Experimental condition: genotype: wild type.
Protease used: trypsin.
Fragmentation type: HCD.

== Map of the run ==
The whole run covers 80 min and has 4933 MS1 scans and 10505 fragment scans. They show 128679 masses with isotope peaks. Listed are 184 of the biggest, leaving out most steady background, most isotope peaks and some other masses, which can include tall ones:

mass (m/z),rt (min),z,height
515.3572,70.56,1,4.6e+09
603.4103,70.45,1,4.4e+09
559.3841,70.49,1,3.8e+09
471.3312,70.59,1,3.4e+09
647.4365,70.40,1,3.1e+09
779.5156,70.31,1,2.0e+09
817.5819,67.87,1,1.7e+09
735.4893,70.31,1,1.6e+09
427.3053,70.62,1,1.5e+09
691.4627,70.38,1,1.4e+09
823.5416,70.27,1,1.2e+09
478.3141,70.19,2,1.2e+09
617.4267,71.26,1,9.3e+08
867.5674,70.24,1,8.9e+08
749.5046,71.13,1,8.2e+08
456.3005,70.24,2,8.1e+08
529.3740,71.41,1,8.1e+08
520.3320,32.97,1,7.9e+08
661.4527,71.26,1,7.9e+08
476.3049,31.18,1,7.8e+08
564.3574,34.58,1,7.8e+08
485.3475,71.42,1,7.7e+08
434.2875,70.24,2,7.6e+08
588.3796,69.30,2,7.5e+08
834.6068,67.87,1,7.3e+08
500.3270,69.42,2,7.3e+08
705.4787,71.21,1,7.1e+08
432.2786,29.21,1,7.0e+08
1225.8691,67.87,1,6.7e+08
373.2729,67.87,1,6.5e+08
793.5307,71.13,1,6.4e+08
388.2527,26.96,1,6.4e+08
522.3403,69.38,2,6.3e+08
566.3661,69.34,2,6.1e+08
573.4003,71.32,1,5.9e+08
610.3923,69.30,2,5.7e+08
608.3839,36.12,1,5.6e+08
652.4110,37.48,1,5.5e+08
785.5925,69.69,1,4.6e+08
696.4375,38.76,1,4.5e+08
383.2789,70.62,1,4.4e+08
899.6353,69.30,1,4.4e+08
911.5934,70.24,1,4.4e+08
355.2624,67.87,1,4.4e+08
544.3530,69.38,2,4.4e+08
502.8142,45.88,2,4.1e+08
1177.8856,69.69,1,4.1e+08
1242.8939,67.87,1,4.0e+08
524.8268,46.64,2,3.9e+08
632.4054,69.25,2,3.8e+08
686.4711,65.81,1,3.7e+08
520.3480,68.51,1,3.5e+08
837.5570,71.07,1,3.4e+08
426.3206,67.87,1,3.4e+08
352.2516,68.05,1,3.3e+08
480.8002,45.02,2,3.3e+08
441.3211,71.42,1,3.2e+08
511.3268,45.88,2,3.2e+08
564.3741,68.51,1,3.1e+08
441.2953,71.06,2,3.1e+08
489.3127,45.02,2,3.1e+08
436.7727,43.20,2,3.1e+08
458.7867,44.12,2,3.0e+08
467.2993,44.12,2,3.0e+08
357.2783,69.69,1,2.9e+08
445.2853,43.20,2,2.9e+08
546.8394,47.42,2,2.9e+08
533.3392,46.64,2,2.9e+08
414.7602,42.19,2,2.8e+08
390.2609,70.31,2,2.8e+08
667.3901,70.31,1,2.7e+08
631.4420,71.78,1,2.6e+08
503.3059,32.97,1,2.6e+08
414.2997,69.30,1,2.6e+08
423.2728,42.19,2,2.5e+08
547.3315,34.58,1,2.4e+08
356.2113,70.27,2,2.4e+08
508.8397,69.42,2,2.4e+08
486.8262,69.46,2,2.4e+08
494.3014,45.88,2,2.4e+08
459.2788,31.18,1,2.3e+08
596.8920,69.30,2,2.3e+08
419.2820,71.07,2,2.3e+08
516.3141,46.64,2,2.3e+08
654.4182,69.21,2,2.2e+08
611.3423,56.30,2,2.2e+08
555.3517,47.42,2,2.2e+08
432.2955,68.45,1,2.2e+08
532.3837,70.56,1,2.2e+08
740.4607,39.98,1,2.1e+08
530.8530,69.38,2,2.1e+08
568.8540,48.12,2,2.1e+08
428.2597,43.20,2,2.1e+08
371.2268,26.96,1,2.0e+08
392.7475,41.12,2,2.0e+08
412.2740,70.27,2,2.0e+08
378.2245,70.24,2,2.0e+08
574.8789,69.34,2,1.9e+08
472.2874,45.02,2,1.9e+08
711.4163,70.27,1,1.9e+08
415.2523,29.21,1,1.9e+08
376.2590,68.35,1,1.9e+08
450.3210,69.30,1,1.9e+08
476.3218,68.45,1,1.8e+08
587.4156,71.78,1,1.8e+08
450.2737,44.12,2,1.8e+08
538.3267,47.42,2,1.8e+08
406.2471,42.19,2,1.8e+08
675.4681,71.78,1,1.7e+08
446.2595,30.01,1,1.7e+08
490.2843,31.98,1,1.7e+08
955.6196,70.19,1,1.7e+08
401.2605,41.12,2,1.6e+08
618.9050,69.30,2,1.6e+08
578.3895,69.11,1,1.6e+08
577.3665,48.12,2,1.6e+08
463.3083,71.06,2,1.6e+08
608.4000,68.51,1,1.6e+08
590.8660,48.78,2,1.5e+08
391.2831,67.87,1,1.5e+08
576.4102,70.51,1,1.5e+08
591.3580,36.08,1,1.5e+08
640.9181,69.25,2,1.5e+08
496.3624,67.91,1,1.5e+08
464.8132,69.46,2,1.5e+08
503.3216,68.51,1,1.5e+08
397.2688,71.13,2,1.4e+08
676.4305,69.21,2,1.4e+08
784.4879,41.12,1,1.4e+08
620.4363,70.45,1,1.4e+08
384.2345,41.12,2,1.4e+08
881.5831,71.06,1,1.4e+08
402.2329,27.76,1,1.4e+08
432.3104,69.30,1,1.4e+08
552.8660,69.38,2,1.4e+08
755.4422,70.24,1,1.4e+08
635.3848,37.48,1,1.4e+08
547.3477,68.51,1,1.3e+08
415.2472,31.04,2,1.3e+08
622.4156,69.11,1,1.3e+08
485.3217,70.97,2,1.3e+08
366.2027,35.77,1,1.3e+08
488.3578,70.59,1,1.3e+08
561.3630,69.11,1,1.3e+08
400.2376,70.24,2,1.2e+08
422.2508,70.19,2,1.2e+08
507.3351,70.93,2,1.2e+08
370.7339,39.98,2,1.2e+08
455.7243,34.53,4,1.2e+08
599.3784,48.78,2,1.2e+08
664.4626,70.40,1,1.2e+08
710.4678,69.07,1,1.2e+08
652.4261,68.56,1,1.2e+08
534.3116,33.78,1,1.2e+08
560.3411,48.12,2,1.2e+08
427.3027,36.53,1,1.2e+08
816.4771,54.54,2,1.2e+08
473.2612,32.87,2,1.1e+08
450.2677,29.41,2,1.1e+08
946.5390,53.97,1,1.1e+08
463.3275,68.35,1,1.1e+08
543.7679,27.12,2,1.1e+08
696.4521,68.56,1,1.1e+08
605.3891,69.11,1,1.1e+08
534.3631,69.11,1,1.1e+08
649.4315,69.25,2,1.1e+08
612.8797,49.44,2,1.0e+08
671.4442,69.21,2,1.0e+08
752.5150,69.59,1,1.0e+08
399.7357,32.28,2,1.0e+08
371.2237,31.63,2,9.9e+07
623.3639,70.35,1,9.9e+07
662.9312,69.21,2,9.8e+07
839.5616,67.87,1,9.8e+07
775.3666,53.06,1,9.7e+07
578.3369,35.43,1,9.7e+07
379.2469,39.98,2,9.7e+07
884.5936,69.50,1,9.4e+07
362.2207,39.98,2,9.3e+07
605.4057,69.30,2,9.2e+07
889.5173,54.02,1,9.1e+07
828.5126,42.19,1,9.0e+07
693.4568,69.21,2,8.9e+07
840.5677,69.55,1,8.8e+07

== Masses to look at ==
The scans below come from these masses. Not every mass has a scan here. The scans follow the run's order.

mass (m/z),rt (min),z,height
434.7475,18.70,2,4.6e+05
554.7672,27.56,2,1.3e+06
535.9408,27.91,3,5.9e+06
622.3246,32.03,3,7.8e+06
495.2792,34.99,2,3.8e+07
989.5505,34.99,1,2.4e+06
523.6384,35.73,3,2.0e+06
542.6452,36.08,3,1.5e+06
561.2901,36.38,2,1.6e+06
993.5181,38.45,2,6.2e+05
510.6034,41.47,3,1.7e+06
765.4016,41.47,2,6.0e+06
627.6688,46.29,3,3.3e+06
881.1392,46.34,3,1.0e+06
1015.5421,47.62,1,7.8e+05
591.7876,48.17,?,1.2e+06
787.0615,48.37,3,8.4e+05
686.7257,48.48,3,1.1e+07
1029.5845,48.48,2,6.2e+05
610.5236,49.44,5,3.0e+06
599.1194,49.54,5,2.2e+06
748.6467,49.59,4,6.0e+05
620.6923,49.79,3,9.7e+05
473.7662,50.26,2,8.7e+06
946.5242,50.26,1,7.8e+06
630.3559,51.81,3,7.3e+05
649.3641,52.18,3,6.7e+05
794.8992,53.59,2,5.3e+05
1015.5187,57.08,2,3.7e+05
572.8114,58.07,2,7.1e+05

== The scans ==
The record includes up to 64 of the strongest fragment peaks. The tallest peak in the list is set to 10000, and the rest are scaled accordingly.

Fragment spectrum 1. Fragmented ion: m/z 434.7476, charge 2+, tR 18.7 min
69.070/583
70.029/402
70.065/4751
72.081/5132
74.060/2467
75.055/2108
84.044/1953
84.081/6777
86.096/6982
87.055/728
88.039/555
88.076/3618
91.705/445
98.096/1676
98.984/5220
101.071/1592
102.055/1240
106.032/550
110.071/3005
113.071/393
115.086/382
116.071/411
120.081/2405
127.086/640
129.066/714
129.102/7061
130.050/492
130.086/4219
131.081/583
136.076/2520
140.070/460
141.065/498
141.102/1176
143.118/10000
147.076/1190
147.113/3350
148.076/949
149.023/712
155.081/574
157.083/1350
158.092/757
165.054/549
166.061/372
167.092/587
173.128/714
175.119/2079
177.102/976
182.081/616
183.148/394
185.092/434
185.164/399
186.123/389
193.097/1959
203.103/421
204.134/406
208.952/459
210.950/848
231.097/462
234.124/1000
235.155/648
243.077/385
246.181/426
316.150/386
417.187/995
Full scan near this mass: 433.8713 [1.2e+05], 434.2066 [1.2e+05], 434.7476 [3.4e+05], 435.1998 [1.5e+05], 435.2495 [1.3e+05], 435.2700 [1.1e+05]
Peptide call: no reliable match

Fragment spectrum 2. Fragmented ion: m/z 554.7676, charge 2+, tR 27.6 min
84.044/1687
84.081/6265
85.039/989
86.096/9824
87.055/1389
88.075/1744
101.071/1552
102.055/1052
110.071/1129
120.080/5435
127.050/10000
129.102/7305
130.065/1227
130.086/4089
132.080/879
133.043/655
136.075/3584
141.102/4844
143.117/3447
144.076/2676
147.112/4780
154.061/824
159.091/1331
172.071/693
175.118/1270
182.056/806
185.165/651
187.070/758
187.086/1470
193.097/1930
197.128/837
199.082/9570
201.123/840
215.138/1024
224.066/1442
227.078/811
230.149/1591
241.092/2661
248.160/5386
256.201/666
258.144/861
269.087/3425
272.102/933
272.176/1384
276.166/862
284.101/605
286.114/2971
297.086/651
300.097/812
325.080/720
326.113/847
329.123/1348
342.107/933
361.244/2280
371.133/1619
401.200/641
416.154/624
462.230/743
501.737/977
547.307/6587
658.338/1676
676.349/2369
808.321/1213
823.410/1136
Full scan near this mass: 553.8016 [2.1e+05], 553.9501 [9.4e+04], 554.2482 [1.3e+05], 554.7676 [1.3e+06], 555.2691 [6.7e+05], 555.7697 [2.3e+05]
Peptide call: (+57.02)-NNFEGEITK
Confidence: 85%
Alternative assignments: something unlisted (prob. 15%)
Peak assignments:
86.096 imm. L/I
129.102 y1-H2O
547.307 y5
84.081 imm. K-NH3
120.080 imm. F
248.160 y2
147.112 y1
130.086 y1-NH3
269.087 b2-NH3
286.114 b2
144.076 a1
676.349 y6
361.244 y3
84.044 imm. E-H2O
658.338 y6-H2O
230.149 y2-H2O
87.055 imm. N
823.410 y7
102.055 imm. E
172.071 b1
401.200 GEIT internal
416.154 b3-NH3

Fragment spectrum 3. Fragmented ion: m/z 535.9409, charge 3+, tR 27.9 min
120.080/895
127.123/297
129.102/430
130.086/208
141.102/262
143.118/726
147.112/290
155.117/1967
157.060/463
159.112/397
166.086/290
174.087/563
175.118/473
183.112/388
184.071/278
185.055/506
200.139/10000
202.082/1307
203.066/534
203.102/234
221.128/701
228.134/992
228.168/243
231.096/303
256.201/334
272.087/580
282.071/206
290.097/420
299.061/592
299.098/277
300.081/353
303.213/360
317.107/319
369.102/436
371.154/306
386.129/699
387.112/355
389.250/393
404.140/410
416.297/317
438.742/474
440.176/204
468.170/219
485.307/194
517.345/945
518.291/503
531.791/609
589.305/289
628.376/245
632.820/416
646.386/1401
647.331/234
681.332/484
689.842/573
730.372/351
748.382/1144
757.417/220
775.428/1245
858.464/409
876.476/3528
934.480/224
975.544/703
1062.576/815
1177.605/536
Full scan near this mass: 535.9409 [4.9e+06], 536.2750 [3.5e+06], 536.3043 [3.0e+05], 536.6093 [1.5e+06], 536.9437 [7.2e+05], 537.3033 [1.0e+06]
Peptide call: (+57.02)-GLNSDSVTEETLRK
Confidence: 70%
Alternative assignments: something unlisted (prob. 30%)
Peak assignments:
200.139 a2
876.476 y7
646.386 y5
202.082 NS internal
775.428 y6
228.134 b2
517.345 y4
1062.576 y9
975.544 y8
531.791 y9^2
272.087 SDS-H2O internal
689.842 y12^2
174.087 NS-CO internal
1177.605 y10
203.066 SD internal
185.055 SD-H2O internal
681.332 y12-NH3^2
438.742 y7^2
129.102 y1-H2O
290.097 SDS internal
632.820 y11^2
404.140 NSDS internal
858.464 y7-H2O
303.213 y2
317.107 NSD internal
416.297 y3
231.096 TE internal
147.112 y1
589.305 y10^2
184.071 NS-H2O internal
299.098 NSD-H2O internal
628.376 y5-H2O
203.102 TE-CO internal
757.417 y6-H2O
130.086 y1-NH3

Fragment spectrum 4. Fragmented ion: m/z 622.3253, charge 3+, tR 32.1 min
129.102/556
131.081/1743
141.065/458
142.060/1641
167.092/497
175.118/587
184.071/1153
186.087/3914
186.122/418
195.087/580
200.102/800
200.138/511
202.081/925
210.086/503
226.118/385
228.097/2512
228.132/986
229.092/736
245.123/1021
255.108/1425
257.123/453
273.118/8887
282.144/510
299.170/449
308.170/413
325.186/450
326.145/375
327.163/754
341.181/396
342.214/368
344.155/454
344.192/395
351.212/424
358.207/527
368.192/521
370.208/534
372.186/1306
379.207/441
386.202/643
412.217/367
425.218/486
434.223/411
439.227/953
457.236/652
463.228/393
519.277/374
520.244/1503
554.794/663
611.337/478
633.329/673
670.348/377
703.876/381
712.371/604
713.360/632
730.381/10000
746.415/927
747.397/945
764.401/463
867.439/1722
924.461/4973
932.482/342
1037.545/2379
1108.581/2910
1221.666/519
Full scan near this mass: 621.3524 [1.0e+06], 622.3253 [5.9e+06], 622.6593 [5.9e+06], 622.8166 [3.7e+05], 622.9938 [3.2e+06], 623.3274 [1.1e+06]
Peptide call: not identified

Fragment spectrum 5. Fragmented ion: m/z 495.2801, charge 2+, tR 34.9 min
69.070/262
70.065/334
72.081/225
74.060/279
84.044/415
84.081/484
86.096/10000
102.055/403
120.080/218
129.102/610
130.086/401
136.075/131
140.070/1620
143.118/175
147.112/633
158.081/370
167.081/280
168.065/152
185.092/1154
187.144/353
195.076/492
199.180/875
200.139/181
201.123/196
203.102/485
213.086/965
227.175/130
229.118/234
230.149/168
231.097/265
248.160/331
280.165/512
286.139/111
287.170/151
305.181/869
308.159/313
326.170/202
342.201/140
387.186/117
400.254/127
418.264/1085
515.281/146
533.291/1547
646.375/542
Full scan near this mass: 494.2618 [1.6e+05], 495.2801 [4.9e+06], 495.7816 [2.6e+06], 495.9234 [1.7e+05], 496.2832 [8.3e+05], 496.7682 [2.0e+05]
Peptide call: ETLIDLGTK
Confidence: 99%
Peak assignments:
86.096 imm. L/I
533.291 y5
418.264 y4
213.086 b2-H2O
199.180 LI-CO internal
305.181 y3
147.112 y1
129.102 y1-H2O
646.375 y6
203.102 a2
84.081 imm. K-NH3
84.044 imm. E-H2O
102.055 a1
130.086 y1-NH3
248.160 y2
74.060 imm. T
231.097 b2
229.118 ID internal
326.170 b3-H2O
201.123 y4-NH3^2
230.149 y2-H2O
287.170 y3-H2O
515.281 y5-H2O
342.201 LID internal
227.175 LI internal
400.254 y4-H2O
387.186 DLGT internal
286.139 DLG internal

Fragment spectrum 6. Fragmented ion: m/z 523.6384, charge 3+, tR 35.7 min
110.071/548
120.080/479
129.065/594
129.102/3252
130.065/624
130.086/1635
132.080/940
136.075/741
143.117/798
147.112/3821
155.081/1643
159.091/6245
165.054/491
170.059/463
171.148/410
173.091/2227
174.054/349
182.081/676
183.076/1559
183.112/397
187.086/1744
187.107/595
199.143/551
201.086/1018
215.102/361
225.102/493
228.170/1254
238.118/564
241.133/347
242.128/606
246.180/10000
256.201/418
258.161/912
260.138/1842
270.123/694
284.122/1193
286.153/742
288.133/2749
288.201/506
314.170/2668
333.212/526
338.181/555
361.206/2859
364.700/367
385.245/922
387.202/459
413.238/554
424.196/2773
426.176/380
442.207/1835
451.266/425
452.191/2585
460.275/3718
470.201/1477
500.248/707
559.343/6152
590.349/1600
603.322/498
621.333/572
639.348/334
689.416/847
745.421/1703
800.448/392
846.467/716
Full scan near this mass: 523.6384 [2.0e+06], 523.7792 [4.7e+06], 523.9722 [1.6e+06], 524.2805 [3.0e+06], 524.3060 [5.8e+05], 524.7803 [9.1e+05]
Peptide call: VTHLSTLQVGSLSVK
Confidence: 99%
Peak assignments:
246.180 y2
147.112 y1
129.102 y1-H2O
130.086 y1-NH3
590.349 y6
228.170 y2-H2O
258.161 y5-H2O^2
689.416 y7
621.333 b6-H2O
338.181 b3
110.071 imm. H
333.212 y3
451.266 b4
183.112 b2-H2O
800.448 y8-NH3
639.348 b6

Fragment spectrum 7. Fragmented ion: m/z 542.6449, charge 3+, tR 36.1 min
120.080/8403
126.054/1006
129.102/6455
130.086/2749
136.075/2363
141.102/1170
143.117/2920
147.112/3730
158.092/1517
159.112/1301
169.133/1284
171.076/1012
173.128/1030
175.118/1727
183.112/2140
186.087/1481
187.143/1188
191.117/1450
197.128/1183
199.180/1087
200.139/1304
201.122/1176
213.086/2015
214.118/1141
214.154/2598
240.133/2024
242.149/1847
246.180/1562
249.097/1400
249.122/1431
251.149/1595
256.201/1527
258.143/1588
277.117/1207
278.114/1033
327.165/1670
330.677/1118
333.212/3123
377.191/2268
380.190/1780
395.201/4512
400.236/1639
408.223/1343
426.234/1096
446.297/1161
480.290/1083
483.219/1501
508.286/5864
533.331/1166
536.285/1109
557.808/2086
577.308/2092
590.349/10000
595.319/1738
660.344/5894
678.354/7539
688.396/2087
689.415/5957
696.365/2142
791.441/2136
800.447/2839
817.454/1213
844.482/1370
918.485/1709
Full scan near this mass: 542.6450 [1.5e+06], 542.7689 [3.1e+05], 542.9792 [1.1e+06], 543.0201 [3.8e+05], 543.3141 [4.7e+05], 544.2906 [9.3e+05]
Compared with scan 6, the neutral mass is about 57.02 Da heavier. Recurring here: that scan's y1, y2, y3, y6 and y7. Shifted by that mass: scan 6's b3 to 395.201, b4 to 508.286, b6 to 696.365.
Peptide call: (+57.02)-VTHLSTLQVGSLSVK
Confidence: 70%
Alternative assignments: VTH(+57.02)LSTLQVGSLSVK (prob. 5%); something unlisted (prob. 25%)
The fragments leave the site open.
Peak assignments for the leading candidate:
590.349 y6
678.354 b6-H2O
129.102 a1
689.415 y7
508.286 b4
395.201 b3
147.112 y1
333.212 y3
800.447 y8-NH3
130.086 y1-NH3
214.154 LQ-CO internal
377.191 b3-H2O
696.365 b6
183.112 LS-H2O internal
791.441 b7-H2O
577.308 b5-H2O
240.133 b2-H2O
242.149 LQ internal
595.319 b5
400.236 y8-H2O^2
251.149 HL internal
258.143 b2
246.180 y2
201.122 LS internal
533.331 y5
446.297 y4
480.290 a4
173.128 LS-CO internal

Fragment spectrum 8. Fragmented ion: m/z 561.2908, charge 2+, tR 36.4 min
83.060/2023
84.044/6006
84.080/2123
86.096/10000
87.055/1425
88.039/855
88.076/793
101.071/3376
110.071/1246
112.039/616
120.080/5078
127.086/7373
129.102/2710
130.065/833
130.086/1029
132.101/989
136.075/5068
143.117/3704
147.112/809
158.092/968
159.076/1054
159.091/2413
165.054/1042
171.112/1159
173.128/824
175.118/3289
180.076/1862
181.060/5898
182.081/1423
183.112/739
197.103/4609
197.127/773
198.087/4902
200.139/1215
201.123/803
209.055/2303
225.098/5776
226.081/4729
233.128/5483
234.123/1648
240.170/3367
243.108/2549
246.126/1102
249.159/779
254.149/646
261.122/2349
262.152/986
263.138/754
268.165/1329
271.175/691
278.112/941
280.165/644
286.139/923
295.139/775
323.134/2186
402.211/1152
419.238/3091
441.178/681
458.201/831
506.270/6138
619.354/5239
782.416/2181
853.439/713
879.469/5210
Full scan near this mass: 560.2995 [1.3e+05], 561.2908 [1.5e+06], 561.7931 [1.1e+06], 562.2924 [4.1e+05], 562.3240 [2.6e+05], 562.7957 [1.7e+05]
Peptide call: QNPYLSPFR
Confidence: 99%
Peak assignments:
86.096 imm. L/I
506.270 y4
84.044 imm. Q-NH3
225.098 b2-H2O
233.128 PY-CO internal
619.354 y5
879.469 y7
120.080 imm. F
136.075 imm. Y
226.081 b2-NH3
101.071 a1
175.118 y1
419.238 y3
243.108 b2
261.122 PY internal
323.134 b3-NH3
782.416 y6
87.055 imm. N
402.211 y3-NH3
158.092 y1-NH3
173.128 LS-CO internal
201.123 LS internal
183.112 LS-H2O internal

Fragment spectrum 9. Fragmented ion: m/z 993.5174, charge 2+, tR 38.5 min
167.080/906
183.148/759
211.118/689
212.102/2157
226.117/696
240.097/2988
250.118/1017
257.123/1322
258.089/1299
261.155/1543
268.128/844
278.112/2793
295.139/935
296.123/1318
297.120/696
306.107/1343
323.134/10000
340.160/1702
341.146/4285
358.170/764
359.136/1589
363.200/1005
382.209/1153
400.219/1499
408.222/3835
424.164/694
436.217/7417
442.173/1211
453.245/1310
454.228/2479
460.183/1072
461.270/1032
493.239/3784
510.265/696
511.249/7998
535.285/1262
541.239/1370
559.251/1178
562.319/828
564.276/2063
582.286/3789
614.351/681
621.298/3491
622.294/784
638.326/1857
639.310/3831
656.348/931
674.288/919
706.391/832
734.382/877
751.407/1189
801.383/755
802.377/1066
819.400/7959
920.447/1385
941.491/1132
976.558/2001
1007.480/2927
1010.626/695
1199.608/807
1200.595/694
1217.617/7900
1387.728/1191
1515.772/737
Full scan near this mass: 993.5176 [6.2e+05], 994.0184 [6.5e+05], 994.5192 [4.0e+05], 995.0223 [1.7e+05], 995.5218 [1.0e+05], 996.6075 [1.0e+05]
Peptide call: (+57.02)-QATLGAGLPISTPC(+57.02)TTVNK
Confidence: 30%
Alternative assignments: something unlisted (prob. 70%)
Peak assignments:
511.249 b5-NH3
819.400 y7
1217.617 y11
341.146 b3-NH3
639.310 b7-NH3
582.286 b6-NH3
240.097 b2-NH3
1007.480 y9
454.228 b4-NH3
638.326 b7-H2O
340.160 b3-H2O
359.136 TPC(+57.02) internal
261.155 y2
920.447 y8
257.123 b2
453.245 b4-H2O
258.089 PC(+57.02) internal
1387.728 y13
751.407 b8-H2O
559.251 PC(+57.02)TTV internal
460.183 TPC(+57.02)T internal
802.377 y7-NH3
461.270 y4
562.319 y5
1199.608 y11-H2O
358.170 b3
801.383 y7-H2O
1515.772 y15
510.265 b5-H2O
1200.595 y11-NH3

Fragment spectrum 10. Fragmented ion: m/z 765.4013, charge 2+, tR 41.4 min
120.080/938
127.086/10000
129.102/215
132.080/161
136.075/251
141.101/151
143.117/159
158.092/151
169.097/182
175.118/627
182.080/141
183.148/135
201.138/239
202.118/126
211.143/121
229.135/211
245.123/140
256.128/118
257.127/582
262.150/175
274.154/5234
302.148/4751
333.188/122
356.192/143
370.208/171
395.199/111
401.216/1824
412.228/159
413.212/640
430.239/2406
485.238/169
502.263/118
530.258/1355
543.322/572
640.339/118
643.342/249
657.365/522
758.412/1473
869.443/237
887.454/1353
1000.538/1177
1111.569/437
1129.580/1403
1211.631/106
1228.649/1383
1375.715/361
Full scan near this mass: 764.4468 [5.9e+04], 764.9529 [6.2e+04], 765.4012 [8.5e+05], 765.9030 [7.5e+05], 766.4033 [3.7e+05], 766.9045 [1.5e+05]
Peptide call: (+57.02)-PFVELETNLPASR
Confidence: 90%
Peak assignments:
127.086 a1
274.154 a2
302.148 b2
430.239 y4
401.216 b3
758.412 y7
1129.580 y10
1228.649 y11
530.258 b4
887.454 y8
1000.538 y9
120.080 imm. F
413.212 y4-NH3
175.118 y1
543.322 y5
657.365 y6
1111.569 y10-H2O
1375.715 y12
643.342 b5
869.443 y8-H2O
169.097 PA internal
262.150 y2
412.228 y4-H2O
158.092 y1-NH3
141.101 PA-CO internal
245.123 y2-NH3
183.148 LP-CO internal
333.188 y3
211.143 LP internal
640.339 y6-NH3
256.128 PAS internal
502.263 a4
1211.631 y11-NH3

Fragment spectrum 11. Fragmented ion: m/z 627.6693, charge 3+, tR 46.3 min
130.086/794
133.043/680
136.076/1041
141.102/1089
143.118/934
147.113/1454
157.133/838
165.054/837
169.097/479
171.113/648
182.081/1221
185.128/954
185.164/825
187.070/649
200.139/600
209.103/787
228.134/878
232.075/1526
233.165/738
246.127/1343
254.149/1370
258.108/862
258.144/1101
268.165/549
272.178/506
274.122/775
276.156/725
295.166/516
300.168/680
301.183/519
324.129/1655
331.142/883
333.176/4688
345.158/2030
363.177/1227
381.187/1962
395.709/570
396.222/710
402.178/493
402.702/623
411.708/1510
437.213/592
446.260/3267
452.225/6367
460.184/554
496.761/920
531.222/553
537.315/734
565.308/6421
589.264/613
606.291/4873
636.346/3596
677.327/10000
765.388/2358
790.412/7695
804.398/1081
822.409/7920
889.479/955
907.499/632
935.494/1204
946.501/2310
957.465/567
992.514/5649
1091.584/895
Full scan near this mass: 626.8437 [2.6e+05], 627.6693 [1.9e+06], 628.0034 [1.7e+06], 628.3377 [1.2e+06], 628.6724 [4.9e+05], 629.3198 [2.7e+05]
Peptide call: (+57.02)-VSHALAEGLGVIAC(+57.02)IGEK
Confidence: 60%
Alternative assignments: VSH(+57.02)ALAEGLGVIAC(+57.02)IGEK (prob. 15%); something unlisted (prob. 25%)
The fragments leave the site open.
Peak assignments for the leading candidate:
677.327 y6
822.409 b8
790.412 y7
565.308 b5
452.225 b4
992.514 b10
606.291 y5
333.176 y3
636.346 b6
446.260 y4
765.388 b7
946.501 y9
345.158 IAC(+57.02) internal
381.187 b3
232.075 AC(+57.02) internal
411.708 b8^2
147.113 y1
246.127 C(+57.02)I-CO internal
363.177 b3-H2O
935.494 b9
258.144 y2-H2O
804.398 b8-H2O
889.479 y8
185.128 AL internal
143.118 GL-CO internal
496.761 b10^2
1091.584 b11
331.142 C(+57.02)IG internal
228.134 GLG internal
258.108 AEG internal
157.133 AL-CO internal
130.086 y1-NH3
209.103 HA internal
274.122 C(+57.02)I internal
537.315 a5
276.156 y2
133.043 imm. C(cam)
187.070 EG internal
171.113 GL internal
907.499 a9
402.702 b8-H2O^2
589.264 y5-NH3
395.709 y7^2
460.184 C(+57.02)IGE internal
402.178 AC(+57.02)IG internal

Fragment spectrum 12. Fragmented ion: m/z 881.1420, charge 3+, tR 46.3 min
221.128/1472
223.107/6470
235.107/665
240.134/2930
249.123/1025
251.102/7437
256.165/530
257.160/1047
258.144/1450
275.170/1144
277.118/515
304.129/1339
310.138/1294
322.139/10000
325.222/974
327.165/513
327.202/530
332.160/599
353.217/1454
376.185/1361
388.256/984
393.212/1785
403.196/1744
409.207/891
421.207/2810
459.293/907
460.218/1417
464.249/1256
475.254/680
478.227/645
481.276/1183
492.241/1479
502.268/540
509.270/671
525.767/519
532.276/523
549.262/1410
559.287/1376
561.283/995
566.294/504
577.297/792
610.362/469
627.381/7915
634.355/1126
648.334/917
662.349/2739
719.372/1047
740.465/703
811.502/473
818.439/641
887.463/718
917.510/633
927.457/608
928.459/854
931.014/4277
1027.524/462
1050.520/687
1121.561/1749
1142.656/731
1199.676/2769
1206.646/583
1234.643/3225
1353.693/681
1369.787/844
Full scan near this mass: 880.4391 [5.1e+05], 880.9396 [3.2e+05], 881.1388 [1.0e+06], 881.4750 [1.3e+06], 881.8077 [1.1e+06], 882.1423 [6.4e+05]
Peptide call: not identified

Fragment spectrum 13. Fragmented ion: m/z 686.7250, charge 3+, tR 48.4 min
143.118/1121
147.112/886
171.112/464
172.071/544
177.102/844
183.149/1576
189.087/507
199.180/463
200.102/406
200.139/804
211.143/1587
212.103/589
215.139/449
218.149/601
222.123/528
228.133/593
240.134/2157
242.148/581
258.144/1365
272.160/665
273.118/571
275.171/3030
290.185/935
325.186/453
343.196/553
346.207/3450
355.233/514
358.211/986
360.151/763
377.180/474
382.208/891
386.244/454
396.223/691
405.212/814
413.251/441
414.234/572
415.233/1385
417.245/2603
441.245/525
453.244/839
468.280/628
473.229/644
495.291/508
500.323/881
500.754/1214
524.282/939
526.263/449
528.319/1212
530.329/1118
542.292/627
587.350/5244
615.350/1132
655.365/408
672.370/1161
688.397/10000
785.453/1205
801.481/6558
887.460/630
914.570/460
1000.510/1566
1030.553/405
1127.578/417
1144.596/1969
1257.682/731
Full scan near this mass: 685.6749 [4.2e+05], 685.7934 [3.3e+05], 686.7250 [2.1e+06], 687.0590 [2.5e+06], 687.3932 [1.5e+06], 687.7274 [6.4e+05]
Peptide call: KEPLFGISTGNIITGLAAGAK
Confidence: 99%
Peak assignments:
688.397 y8
801.481 y9
587.350 y7
346.207 y4
275.171 y3
417.245 y5
240.134 b2-H2O
1144.596 b11
211.143 PL internal
183.149 PL-CO internal
415.233 PLFG internal
258.144 b2
528.319 PLFGI internal
785.453 b7
672.370 b6
615.350 b5
143.118 GI-CO internal
530.329 y6
358.211 PLF internal
147.112 y1
405.212 FGIS internal
200.139 y2-H2O
360.151 STGN internal
1257.682 b12
272.160 ITG internal
468.280 b4
218.149 y2
228.133 NI internal
242.148 GLA internal
273.118 TGN internal
343.196 TGLA internal
172.071 GN internal
189.087 ST internal
171.112 GI internal
914.570 y10
215.139 IT internal
1127.578 b11-NH3
200.102 AAG internal
1030.553 b10

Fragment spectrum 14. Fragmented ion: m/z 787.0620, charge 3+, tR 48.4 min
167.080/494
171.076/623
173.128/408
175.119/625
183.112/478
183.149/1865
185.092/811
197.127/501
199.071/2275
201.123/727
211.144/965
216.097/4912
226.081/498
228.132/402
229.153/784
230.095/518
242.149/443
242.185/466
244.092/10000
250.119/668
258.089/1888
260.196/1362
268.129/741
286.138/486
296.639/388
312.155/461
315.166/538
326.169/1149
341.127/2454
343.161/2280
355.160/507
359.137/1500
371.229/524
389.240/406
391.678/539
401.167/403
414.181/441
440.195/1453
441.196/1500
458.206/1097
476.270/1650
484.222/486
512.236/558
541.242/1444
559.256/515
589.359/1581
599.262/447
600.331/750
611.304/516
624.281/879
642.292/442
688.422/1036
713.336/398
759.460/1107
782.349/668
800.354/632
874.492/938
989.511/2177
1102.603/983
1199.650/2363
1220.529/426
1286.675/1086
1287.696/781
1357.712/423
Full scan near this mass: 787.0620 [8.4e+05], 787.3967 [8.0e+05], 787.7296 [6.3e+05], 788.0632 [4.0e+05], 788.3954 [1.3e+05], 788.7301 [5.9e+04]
Peptide call: (+57.02)-GEVPC(+57.02)TVTTASPLDDAVLSELK
Confidence: 75%
Alternative assignments: something unlisted (prob. 25%)
Peak assignments:
244.092 b2
216.097 a2
341.127 PC(+57.02)T-H2O internal
1199.650 y11
343.161 b3
989.511 y9
258.089 PC(+57.02) internal
183.149 PL-CO internal
476.270 y4
589.359 y5
359.137 PC(+57.02)T internal
441.196 PLDD internal
260.196 y2
326.169 EVP internal
759.460 y7
458.206 VPC(+57.02)T internal
1286.675 y12
688.422 y6
1102.603 y10
211.144 PL internal
874.492 y8
185.092 SP internal
600.331 y11^2
201.123 TV internal
782.349 b7-H2O
800.354 b7
512.236 PLDDA internal
315.166 a3
371.229 y3-H2O
230.095 PC(+57.02)-CO internal
611.304 PLDDAV internal
559.256 PC(+57.02)TVT internal
197.127 VP internal
226.081 b2-H2O
167.080 SP-H2O internal
286.138 DAV internal
183.112 TV-H2O internal
242.185 y2-H2O
1357.712 y13
173.128 TV-CO internal
389.240 y3
401.167 DDAV internal

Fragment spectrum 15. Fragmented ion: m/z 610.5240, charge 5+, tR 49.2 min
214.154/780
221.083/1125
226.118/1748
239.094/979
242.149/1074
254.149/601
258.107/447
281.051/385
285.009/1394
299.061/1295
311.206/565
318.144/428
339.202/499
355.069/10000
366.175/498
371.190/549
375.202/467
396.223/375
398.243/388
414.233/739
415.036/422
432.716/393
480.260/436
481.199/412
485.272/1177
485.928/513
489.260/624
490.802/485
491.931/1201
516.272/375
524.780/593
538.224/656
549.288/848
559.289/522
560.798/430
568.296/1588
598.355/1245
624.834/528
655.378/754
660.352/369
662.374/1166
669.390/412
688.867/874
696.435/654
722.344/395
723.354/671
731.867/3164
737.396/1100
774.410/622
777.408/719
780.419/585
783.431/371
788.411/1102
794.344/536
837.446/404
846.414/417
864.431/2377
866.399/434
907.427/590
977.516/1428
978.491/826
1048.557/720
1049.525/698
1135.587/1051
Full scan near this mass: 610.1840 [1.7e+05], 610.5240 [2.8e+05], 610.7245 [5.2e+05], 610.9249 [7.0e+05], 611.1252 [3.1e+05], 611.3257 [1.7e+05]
Peptide call: KVADALANAAGHLDDLPGALSALSDLH(+57.02)AHK
Confidence: 35%
Alternative assignments: KVADALANAAGHLDDLPGALSALSDLHAH(+57.02)K (prob. 35%); something unlisted (prob. 30%)
The fragments leave the site open.
Peak assignments for the leading candidate:
731.867 b15^2
864.431 y7
226.118 PGA internal
568.296 y10^2
977.516 y8
598.355 b6
491.931 y14^3
485.272 b5
662.374 y5
788.411 b16^2
737.396 y14^2
242.149 GAL internal
1135.587 y10
688.867 y13^2
549.288 y4
414.233 b4
1048.557 y9
777.408 y6
723.354 b15-NH3^2
489.260 y8^2
524.780 y9^2
371.190 ADAL internal
624.834 y11^2
559.289 y10-H2O^2
339.202 LPGA internal
366.175 HLD internal
258.107 ADA internal
480.260 y8-H2O^2
846.414 y7-H2O
669.390 b7
837.446 b9-NH3
432.716 y7^2
396.223 b4-H2O
516.272 y9-NH3^2
783.431 b8
660.352 y12^2

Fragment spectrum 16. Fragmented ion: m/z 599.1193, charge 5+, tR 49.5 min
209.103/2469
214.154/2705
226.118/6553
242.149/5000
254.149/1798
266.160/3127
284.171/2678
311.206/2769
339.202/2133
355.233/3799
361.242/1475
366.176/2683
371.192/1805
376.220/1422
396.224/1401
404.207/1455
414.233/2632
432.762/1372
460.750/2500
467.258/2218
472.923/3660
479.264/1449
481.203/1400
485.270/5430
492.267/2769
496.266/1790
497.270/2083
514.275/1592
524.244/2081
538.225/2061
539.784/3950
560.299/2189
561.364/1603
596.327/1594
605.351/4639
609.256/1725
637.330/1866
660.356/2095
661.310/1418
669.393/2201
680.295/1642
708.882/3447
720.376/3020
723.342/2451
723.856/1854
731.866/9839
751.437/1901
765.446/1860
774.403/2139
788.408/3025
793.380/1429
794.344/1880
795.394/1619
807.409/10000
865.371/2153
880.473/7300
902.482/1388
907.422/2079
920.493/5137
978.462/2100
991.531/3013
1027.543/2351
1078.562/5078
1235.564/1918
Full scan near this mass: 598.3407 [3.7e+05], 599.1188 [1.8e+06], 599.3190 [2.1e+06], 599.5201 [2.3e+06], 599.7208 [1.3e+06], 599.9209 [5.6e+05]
Peptide call: KVADALANAAGHLDDLPGALSALSDLHAHK
Confidence: 99%
Peak assignments:
807.409 y7
731.866 b15^2
226.118 PGA internal
485.270 b5
920.493 y8
1078.562 y10
242.149 GAL internal
605.351 y5
539.784 y10^2
472.923 y14^3
708.882 y14^2
266.160 y2-H2O
788.408 b16^2
720.376 y6
991.531 y9
492.267 y4
366.176 HLD internal
284.171 y2
414.233 b4
460.750 y8^2
209.103 HA internal
1027.543 b22-H2O^2
467.258 b5-H2O
669.393 b7
560.299 b12^2
339.202 LPGA internal
660.356 y13^2
497.270 PGALSA internal
371.192 ADAL internal
496.266 y9^2
596.327 y11^2
404.207 y7^2
396.224 b4-H2O
481.203 HLDD internal
902.482 y8-H2O

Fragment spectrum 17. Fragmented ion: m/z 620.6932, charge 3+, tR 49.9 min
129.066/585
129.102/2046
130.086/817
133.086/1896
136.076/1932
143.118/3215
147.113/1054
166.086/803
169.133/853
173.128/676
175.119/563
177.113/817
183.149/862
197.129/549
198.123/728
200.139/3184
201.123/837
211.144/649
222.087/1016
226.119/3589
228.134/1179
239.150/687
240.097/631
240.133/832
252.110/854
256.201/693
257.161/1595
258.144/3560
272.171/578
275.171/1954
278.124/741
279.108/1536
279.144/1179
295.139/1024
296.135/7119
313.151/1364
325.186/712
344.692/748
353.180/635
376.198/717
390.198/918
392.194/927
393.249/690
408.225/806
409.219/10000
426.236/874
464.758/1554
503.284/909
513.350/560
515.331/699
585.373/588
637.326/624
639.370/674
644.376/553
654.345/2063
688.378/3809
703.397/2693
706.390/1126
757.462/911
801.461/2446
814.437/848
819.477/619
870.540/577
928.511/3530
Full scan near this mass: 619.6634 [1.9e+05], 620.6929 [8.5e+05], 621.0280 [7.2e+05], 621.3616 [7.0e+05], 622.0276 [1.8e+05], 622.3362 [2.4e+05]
Peptide call: (+57.02)-THLPLSLLPQSLLDQK
Confidence: 55%
Alternative assignments: TH(+57.02)LPLSLLPQSLLDQK (prob. 15%); something unlisted (prob. 30%)
The fragments leave the site open.
Peak assignments for the leading candidate:
409.219 b3
296.135 b2
688.378 b6-H2O
226.119 PQ internal
258.144 y2-NH3
928.511 y8
703.397 y6
801.461 b7-H2O
654.345 PQSLLD internal
129.102 y1-H2O
275.171 y2
257.161 y2-H2O
464.758 y8^2
313.151 PQS internal
706.390 b6
147.113 y1
295.139 PQS-H2O internal
390.198 y3
503.284 y4
426.236 LPQS internal
183.149 LP-CO internal
814.437 y7-NH3
201.123 LS internal
130.086 y1-NH3
344.692 b6-H2O^2
278.124 b2-H2O
198.123 PQ-CO internal
173.128 LS-CO internal
211.144 LP internal
819.477 b7

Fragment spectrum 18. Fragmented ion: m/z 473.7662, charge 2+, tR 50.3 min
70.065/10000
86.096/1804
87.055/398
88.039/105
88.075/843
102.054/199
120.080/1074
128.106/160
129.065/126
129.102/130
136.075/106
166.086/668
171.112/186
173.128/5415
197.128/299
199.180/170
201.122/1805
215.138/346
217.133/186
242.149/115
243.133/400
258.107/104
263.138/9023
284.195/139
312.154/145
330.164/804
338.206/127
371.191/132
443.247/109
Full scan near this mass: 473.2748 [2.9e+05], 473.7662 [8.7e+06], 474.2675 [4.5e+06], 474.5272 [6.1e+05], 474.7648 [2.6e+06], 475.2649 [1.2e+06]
Peptide call: SLEIIGAPF
Confidence: 98%
Peak assignments:
70.065 imm. P
263.138 y2
173.128 a2
201.122 b2
86.096 imm. L/I
120.080 imm. F
330.164 b3
166.086 y1
243.133 LE internal
215.138 LE-CO internal
102.054 imm. E
171.112 IG internal
312.154 b3-H2O
284.195 IIG internal
129.065 GA internal
242.149 IGA internal
443.247 b4

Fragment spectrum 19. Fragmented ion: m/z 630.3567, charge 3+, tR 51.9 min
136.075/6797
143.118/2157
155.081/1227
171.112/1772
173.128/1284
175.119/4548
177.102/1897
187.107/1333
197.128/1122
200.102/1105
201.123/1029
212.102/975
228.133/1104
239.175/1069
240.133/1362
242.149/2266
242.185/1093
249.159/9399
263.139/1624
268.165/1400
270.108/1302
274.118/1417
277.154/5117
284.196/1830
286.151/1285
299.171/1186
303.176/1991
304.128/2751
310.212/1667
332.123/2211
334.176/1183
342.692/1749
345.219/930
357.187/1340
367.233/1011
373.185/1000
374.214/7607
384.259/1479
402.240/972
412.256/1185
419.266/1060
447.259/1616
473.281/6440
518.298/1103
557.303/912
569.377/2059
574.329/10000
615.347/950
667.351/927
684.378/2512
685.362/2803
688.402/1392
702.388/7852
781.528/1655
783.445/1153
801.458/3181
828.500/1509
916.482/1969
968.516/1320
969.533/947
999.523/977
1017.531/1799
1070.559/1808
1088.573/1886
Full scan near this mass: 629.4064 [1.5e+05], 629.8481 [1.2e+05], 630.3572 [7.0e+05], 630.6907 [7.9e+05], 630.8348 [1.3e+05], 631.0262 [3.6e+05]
Peptide call: LYIGLAGLATDVQTVAQR
Confidence: 99%
Peak assignments:
574.329 y5
249.159 a2
702.388 y6
374.214 y3
136.075 imm. Y
473.281 y4
277.154 b2
175.119 y1
801.458 y7
685.362 y6-NH3
684.378 y6-H2O
242.149 GLA internal
143.118 IG-CO internal
303.176 y2
916.482 y8
1088.573 y10
284.196 IGL internal
1070.559 y10-H2O
1017.531 y9
171.112 IG internal
342.692 y6-H2O^2
447.259 b4
688.402 b7
357.187 y3-NH3
286.151 y2-NH3
173.128 TV-CO internal
299.171 VAQ internal
334.176 YIG internal
783.445 y7-H2O
200.102 AQ internal
228.133 VQ internal
419.266 a4
201.123 TV internal
999.523 y9-H2O
557.303 y5-NH3

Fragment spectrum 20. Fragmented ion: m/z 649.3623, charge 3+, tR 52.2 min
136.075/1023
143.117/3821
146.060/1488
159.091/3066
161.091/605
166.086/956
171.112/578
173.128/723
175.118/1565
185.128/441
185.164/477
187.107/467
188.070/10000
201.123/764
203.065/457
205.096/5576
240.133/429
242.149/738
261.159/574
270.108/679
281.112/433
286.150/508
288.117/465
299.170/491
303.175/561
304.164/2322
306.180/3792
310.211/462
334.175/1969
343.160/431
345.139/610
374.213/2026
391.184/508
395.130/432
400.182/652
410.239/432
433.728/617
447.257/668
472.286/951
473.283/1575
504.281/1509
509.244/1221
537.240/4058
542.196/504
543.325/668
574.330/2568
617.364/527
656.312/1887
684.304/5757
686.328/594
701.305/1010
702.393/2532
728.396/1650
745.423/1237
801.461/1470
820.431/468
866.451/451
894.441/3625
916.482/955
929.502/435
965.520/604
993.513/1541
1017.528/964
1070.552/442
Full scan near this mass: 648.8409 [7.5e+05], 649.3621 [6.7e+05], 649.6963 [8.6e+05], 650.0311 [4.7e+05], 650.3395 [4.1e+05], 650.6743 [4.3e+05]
Compared with scan 19, this peptide measures about 57.02 Da heavier. Recurring here: scan 19's y2, y3, y4, y5, y6, y7, y8 and y9. Shifted by that mass: that scan's b2 to 334.175, b4 to 504.281, b7 to 745.423.
Peptide call: (+57.02)-LYIGLAGLATDVQTVAQR
Confidence: 90%
Peak assignments:
143.117 a1
306.180 a2
574.330 y5
702.393 y6
374.213 y3
334.175 b2
473.283 y4
175.118 y1
504.281 b4
801.461 y7
745.423 b7
136.075 imm. Y
1017.528 y9
916.482 y8
242.149 GLA internal
270.108 ATD-H2O internal
447.257 b3
171.112 b1
303.175 y2
617.364 b5
286.150 y2-NH3
299.170 VAQ internal
288.117 ATD internal
1070.552 y10-H2O
343.160 DVQ internal

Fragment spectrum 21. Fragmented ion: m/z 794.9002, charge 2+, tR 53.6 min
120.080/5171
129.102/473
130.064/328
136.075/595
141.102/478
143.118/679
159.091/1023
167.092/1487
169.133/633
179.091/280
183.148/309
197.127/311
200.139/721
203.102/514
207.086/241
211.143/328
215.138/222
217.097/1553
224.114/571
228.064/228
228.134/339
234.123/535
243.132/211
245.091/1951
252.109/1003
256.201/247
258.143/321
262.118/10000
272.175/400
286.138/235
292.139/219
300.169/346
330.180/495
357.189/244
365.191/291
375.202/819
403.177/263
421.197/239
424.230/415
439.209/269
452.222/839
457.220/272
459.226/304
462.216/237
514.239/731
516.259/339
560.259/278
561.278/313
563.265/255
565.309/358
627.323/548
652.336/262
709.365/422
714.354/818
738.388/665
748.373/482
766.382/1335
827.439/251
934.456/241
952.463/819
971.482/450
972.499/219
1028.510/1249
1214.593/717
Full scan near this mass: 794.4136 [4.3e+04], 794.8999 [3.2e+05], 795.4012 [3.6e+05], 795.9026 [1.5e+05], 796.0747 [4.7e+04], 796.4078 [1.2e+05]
Peptide call: FNIWGGSLSLGHPFG
Confidence: 99%
Peak assignments:
262.118 b2
120.080 imm. F
245.091 b2-NH3
1028.510 y11
159.091 imm. W
375.202 b3
714.354 y7
514.239 y5
200.139 NI-CO internal
1214.593 y12
627.323 y6
234.123 a2
748.373 b14-H2O^2
971.482 y10
272.175 IW-CO internal
300.169 IW internal
228.134 NI internal
258.143 GSL internal
561.278 b4
457.220 y4
439.209 y4-H2O
827.439 y8
357.189 b3-H2O
292.139 GHP internal

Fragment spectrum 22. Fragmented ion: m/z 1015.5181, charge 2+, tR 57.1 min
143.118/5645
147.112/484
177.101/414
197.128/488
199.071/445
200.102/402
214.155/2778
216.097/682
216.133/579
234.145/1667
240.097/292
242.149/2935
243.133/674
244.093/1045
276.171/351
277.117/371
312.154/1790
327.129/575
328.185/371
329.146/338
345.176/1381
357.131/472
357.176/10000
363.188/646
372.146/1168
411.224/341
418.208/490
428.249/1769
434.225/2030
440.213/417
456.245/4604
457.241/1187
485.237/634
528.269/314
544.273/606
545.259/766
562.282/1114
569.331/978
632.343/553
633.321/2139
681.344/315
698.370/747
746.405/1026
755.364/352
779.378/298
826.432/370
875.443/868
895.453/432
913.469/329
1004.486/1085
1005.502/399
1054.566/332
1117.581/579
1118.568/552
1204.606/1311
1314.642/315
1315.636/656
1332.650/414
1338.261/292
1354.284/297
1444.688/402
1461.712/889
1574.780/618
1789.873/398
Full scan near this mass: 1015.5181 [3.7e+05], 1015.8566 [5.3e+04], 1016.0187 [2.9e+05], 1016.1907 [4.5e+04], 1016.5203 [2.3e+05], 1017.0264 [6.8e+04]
Peptide call: (+57.02)-LADVLEQSLEELAQAESK
Confidence: 70%
Alternative assignments: something unlisted (prob. 30%)
Peak assignments:
357.176 b3
143.118 a1
456.245 b4
242.149 b2
214.155 a2
633.321 y6
434.225 y4
428.249 a4
234.145 y2
345.176 y3-H2O
1204.606 y11
562.282 y5
1004.486 y9
746.405 y7
569.331 b5
1461.712 y13
875.443 y8
545.259 y5-NH3
698.370 b6
216.097 QS internal
243.133 LE internal
1315.636 y12-NH3
363.188 y3
1574.780 y14
544.273 y5-H2O
216.133 y2-H2O
1117.581 y10
147.112 y1
895.453 b8-H2O
1332.650 y12
1444.688 y13-NH3
200.102 AQ internal
328.185 DVL internal
826.432 b7
329.146 QAE internal
913.469 b8
1314.642 y12-H2O
779.378 y14-NH3^2

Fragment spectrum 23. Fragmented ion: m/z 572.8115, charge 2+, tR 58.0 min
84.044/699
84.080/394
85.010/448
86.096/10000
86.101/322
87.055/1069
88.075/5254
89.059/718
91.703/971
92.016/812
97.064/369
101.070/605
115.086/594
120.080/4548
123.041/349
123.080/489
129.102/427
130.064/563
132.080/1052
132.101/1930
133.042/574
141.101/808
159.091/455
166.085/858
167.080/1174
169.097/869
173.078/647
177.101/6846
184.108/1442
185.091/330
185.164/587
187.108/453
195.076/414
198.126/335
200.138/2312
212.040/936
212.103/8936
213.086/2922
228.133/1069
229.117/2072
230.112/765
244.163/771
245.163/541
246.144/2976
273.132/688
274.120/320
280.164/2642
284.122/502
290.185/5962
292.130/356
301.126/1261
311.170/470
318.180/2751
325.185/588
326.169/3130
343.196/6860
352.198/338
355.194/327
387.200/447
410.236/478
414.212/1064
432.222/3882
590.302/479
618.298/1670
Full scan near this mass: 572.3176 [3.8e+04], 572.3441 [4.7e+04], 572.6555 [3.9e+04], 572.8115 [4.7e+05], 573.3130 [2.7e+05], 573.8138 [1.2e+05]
Peptide call: (+57.02)-FLNWIAPNL
Confidence: 75%
Alternative assignments: something unlisted (prob. 25%)
Peak assignments:
86.096 imm. L/I
212.103 PN internal
343.196 y3
177.101 a1
290.185 a2
120.080 imm. F
432.222 b3
326.169 y3-NH3
246.144 y2
318.180 b2
229.117 y2-NH3
132.101 y1
618.298 b4
184.108 PN-CO internal
301.126 NW internal
87.055 imm. N
228.133 y2-H2O
414.212 b3-H2O
169.097 AP internal
141.101 AP-CO internal
273.132 NW-CO internal
325.185 y3-H2O
590.302 a4
159.091 imm. W

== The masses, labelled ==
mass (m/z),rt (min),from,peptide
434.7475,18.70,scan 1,no label
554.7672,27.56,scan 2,(+57.02)-NNFEGEITK
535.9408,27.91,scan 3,(+57.02)-GLNSDSVTEETLRK (uncertain)
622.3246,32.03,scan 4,no label
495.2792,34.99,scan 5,ETLIDLGTK
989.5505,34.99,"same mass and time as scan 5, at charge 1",ETLIDLGTK
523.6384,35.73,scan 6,VTHLSTLQVGSLSVK
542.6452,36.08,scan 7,(+57.02)-VTHLSTLQVGSLSVK (uncertain)
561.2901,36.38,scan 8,QNPYLSPFR
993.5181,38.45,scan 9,(+57.02)-QATLGAGLPISTPC(+57.02)TTVNK (only a guess)
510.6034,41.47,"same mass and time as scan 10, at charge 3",(+57.02)-PFVELETNLPASR
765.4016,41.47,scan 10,(+57.02)-PFVELETNLPASR
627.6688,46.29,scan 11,(+57.02)-VSHALAEGLGVIAC(+57.02)IGEK (uncertain)
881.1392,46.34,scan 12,no label
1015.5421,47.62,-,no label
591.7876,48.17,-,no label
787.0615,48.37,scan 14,(+57.02)-GEVPC(+57.02)TVTTASPLDDAVLSELK (uncertain)
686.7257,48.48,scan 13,KEPLFGISTGNIITGLAAGAK
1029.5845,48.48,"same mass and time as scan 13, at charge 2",KEPLFGISTGNIITGLAAGAK
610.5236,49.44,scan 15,KVADALANAAGHLDDLPGALSALSDLH(+57.02)AHK (only a guess)
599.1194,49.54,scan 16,KVADALANAAGHLDDLPGALSALSDLHAHK
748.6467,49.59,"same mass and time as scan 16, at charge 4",KVADALANAAGHLDDLPGALSALSDLHAHK
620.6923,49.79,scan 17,(+57.02)-THLPLSLLPQSLLDQK (uncertain)
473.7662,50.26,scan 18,SLEIIGAPF
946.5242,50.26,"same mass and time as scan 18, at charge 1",SLEIIGAPF
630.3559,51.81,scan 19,LYIGLAGLATDVQTVAQR
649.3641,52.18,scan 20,(+57.02)-LYIGLAGLATDVQTVAQR
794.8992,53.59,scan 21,FNIWGGSLSLGHPFG
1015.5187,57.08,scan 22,(+57.02)-LADVLEQSLEELAQAESK (uncertain)
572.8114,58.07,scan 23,(+57.02)-FLNWIAPNL (uncertain)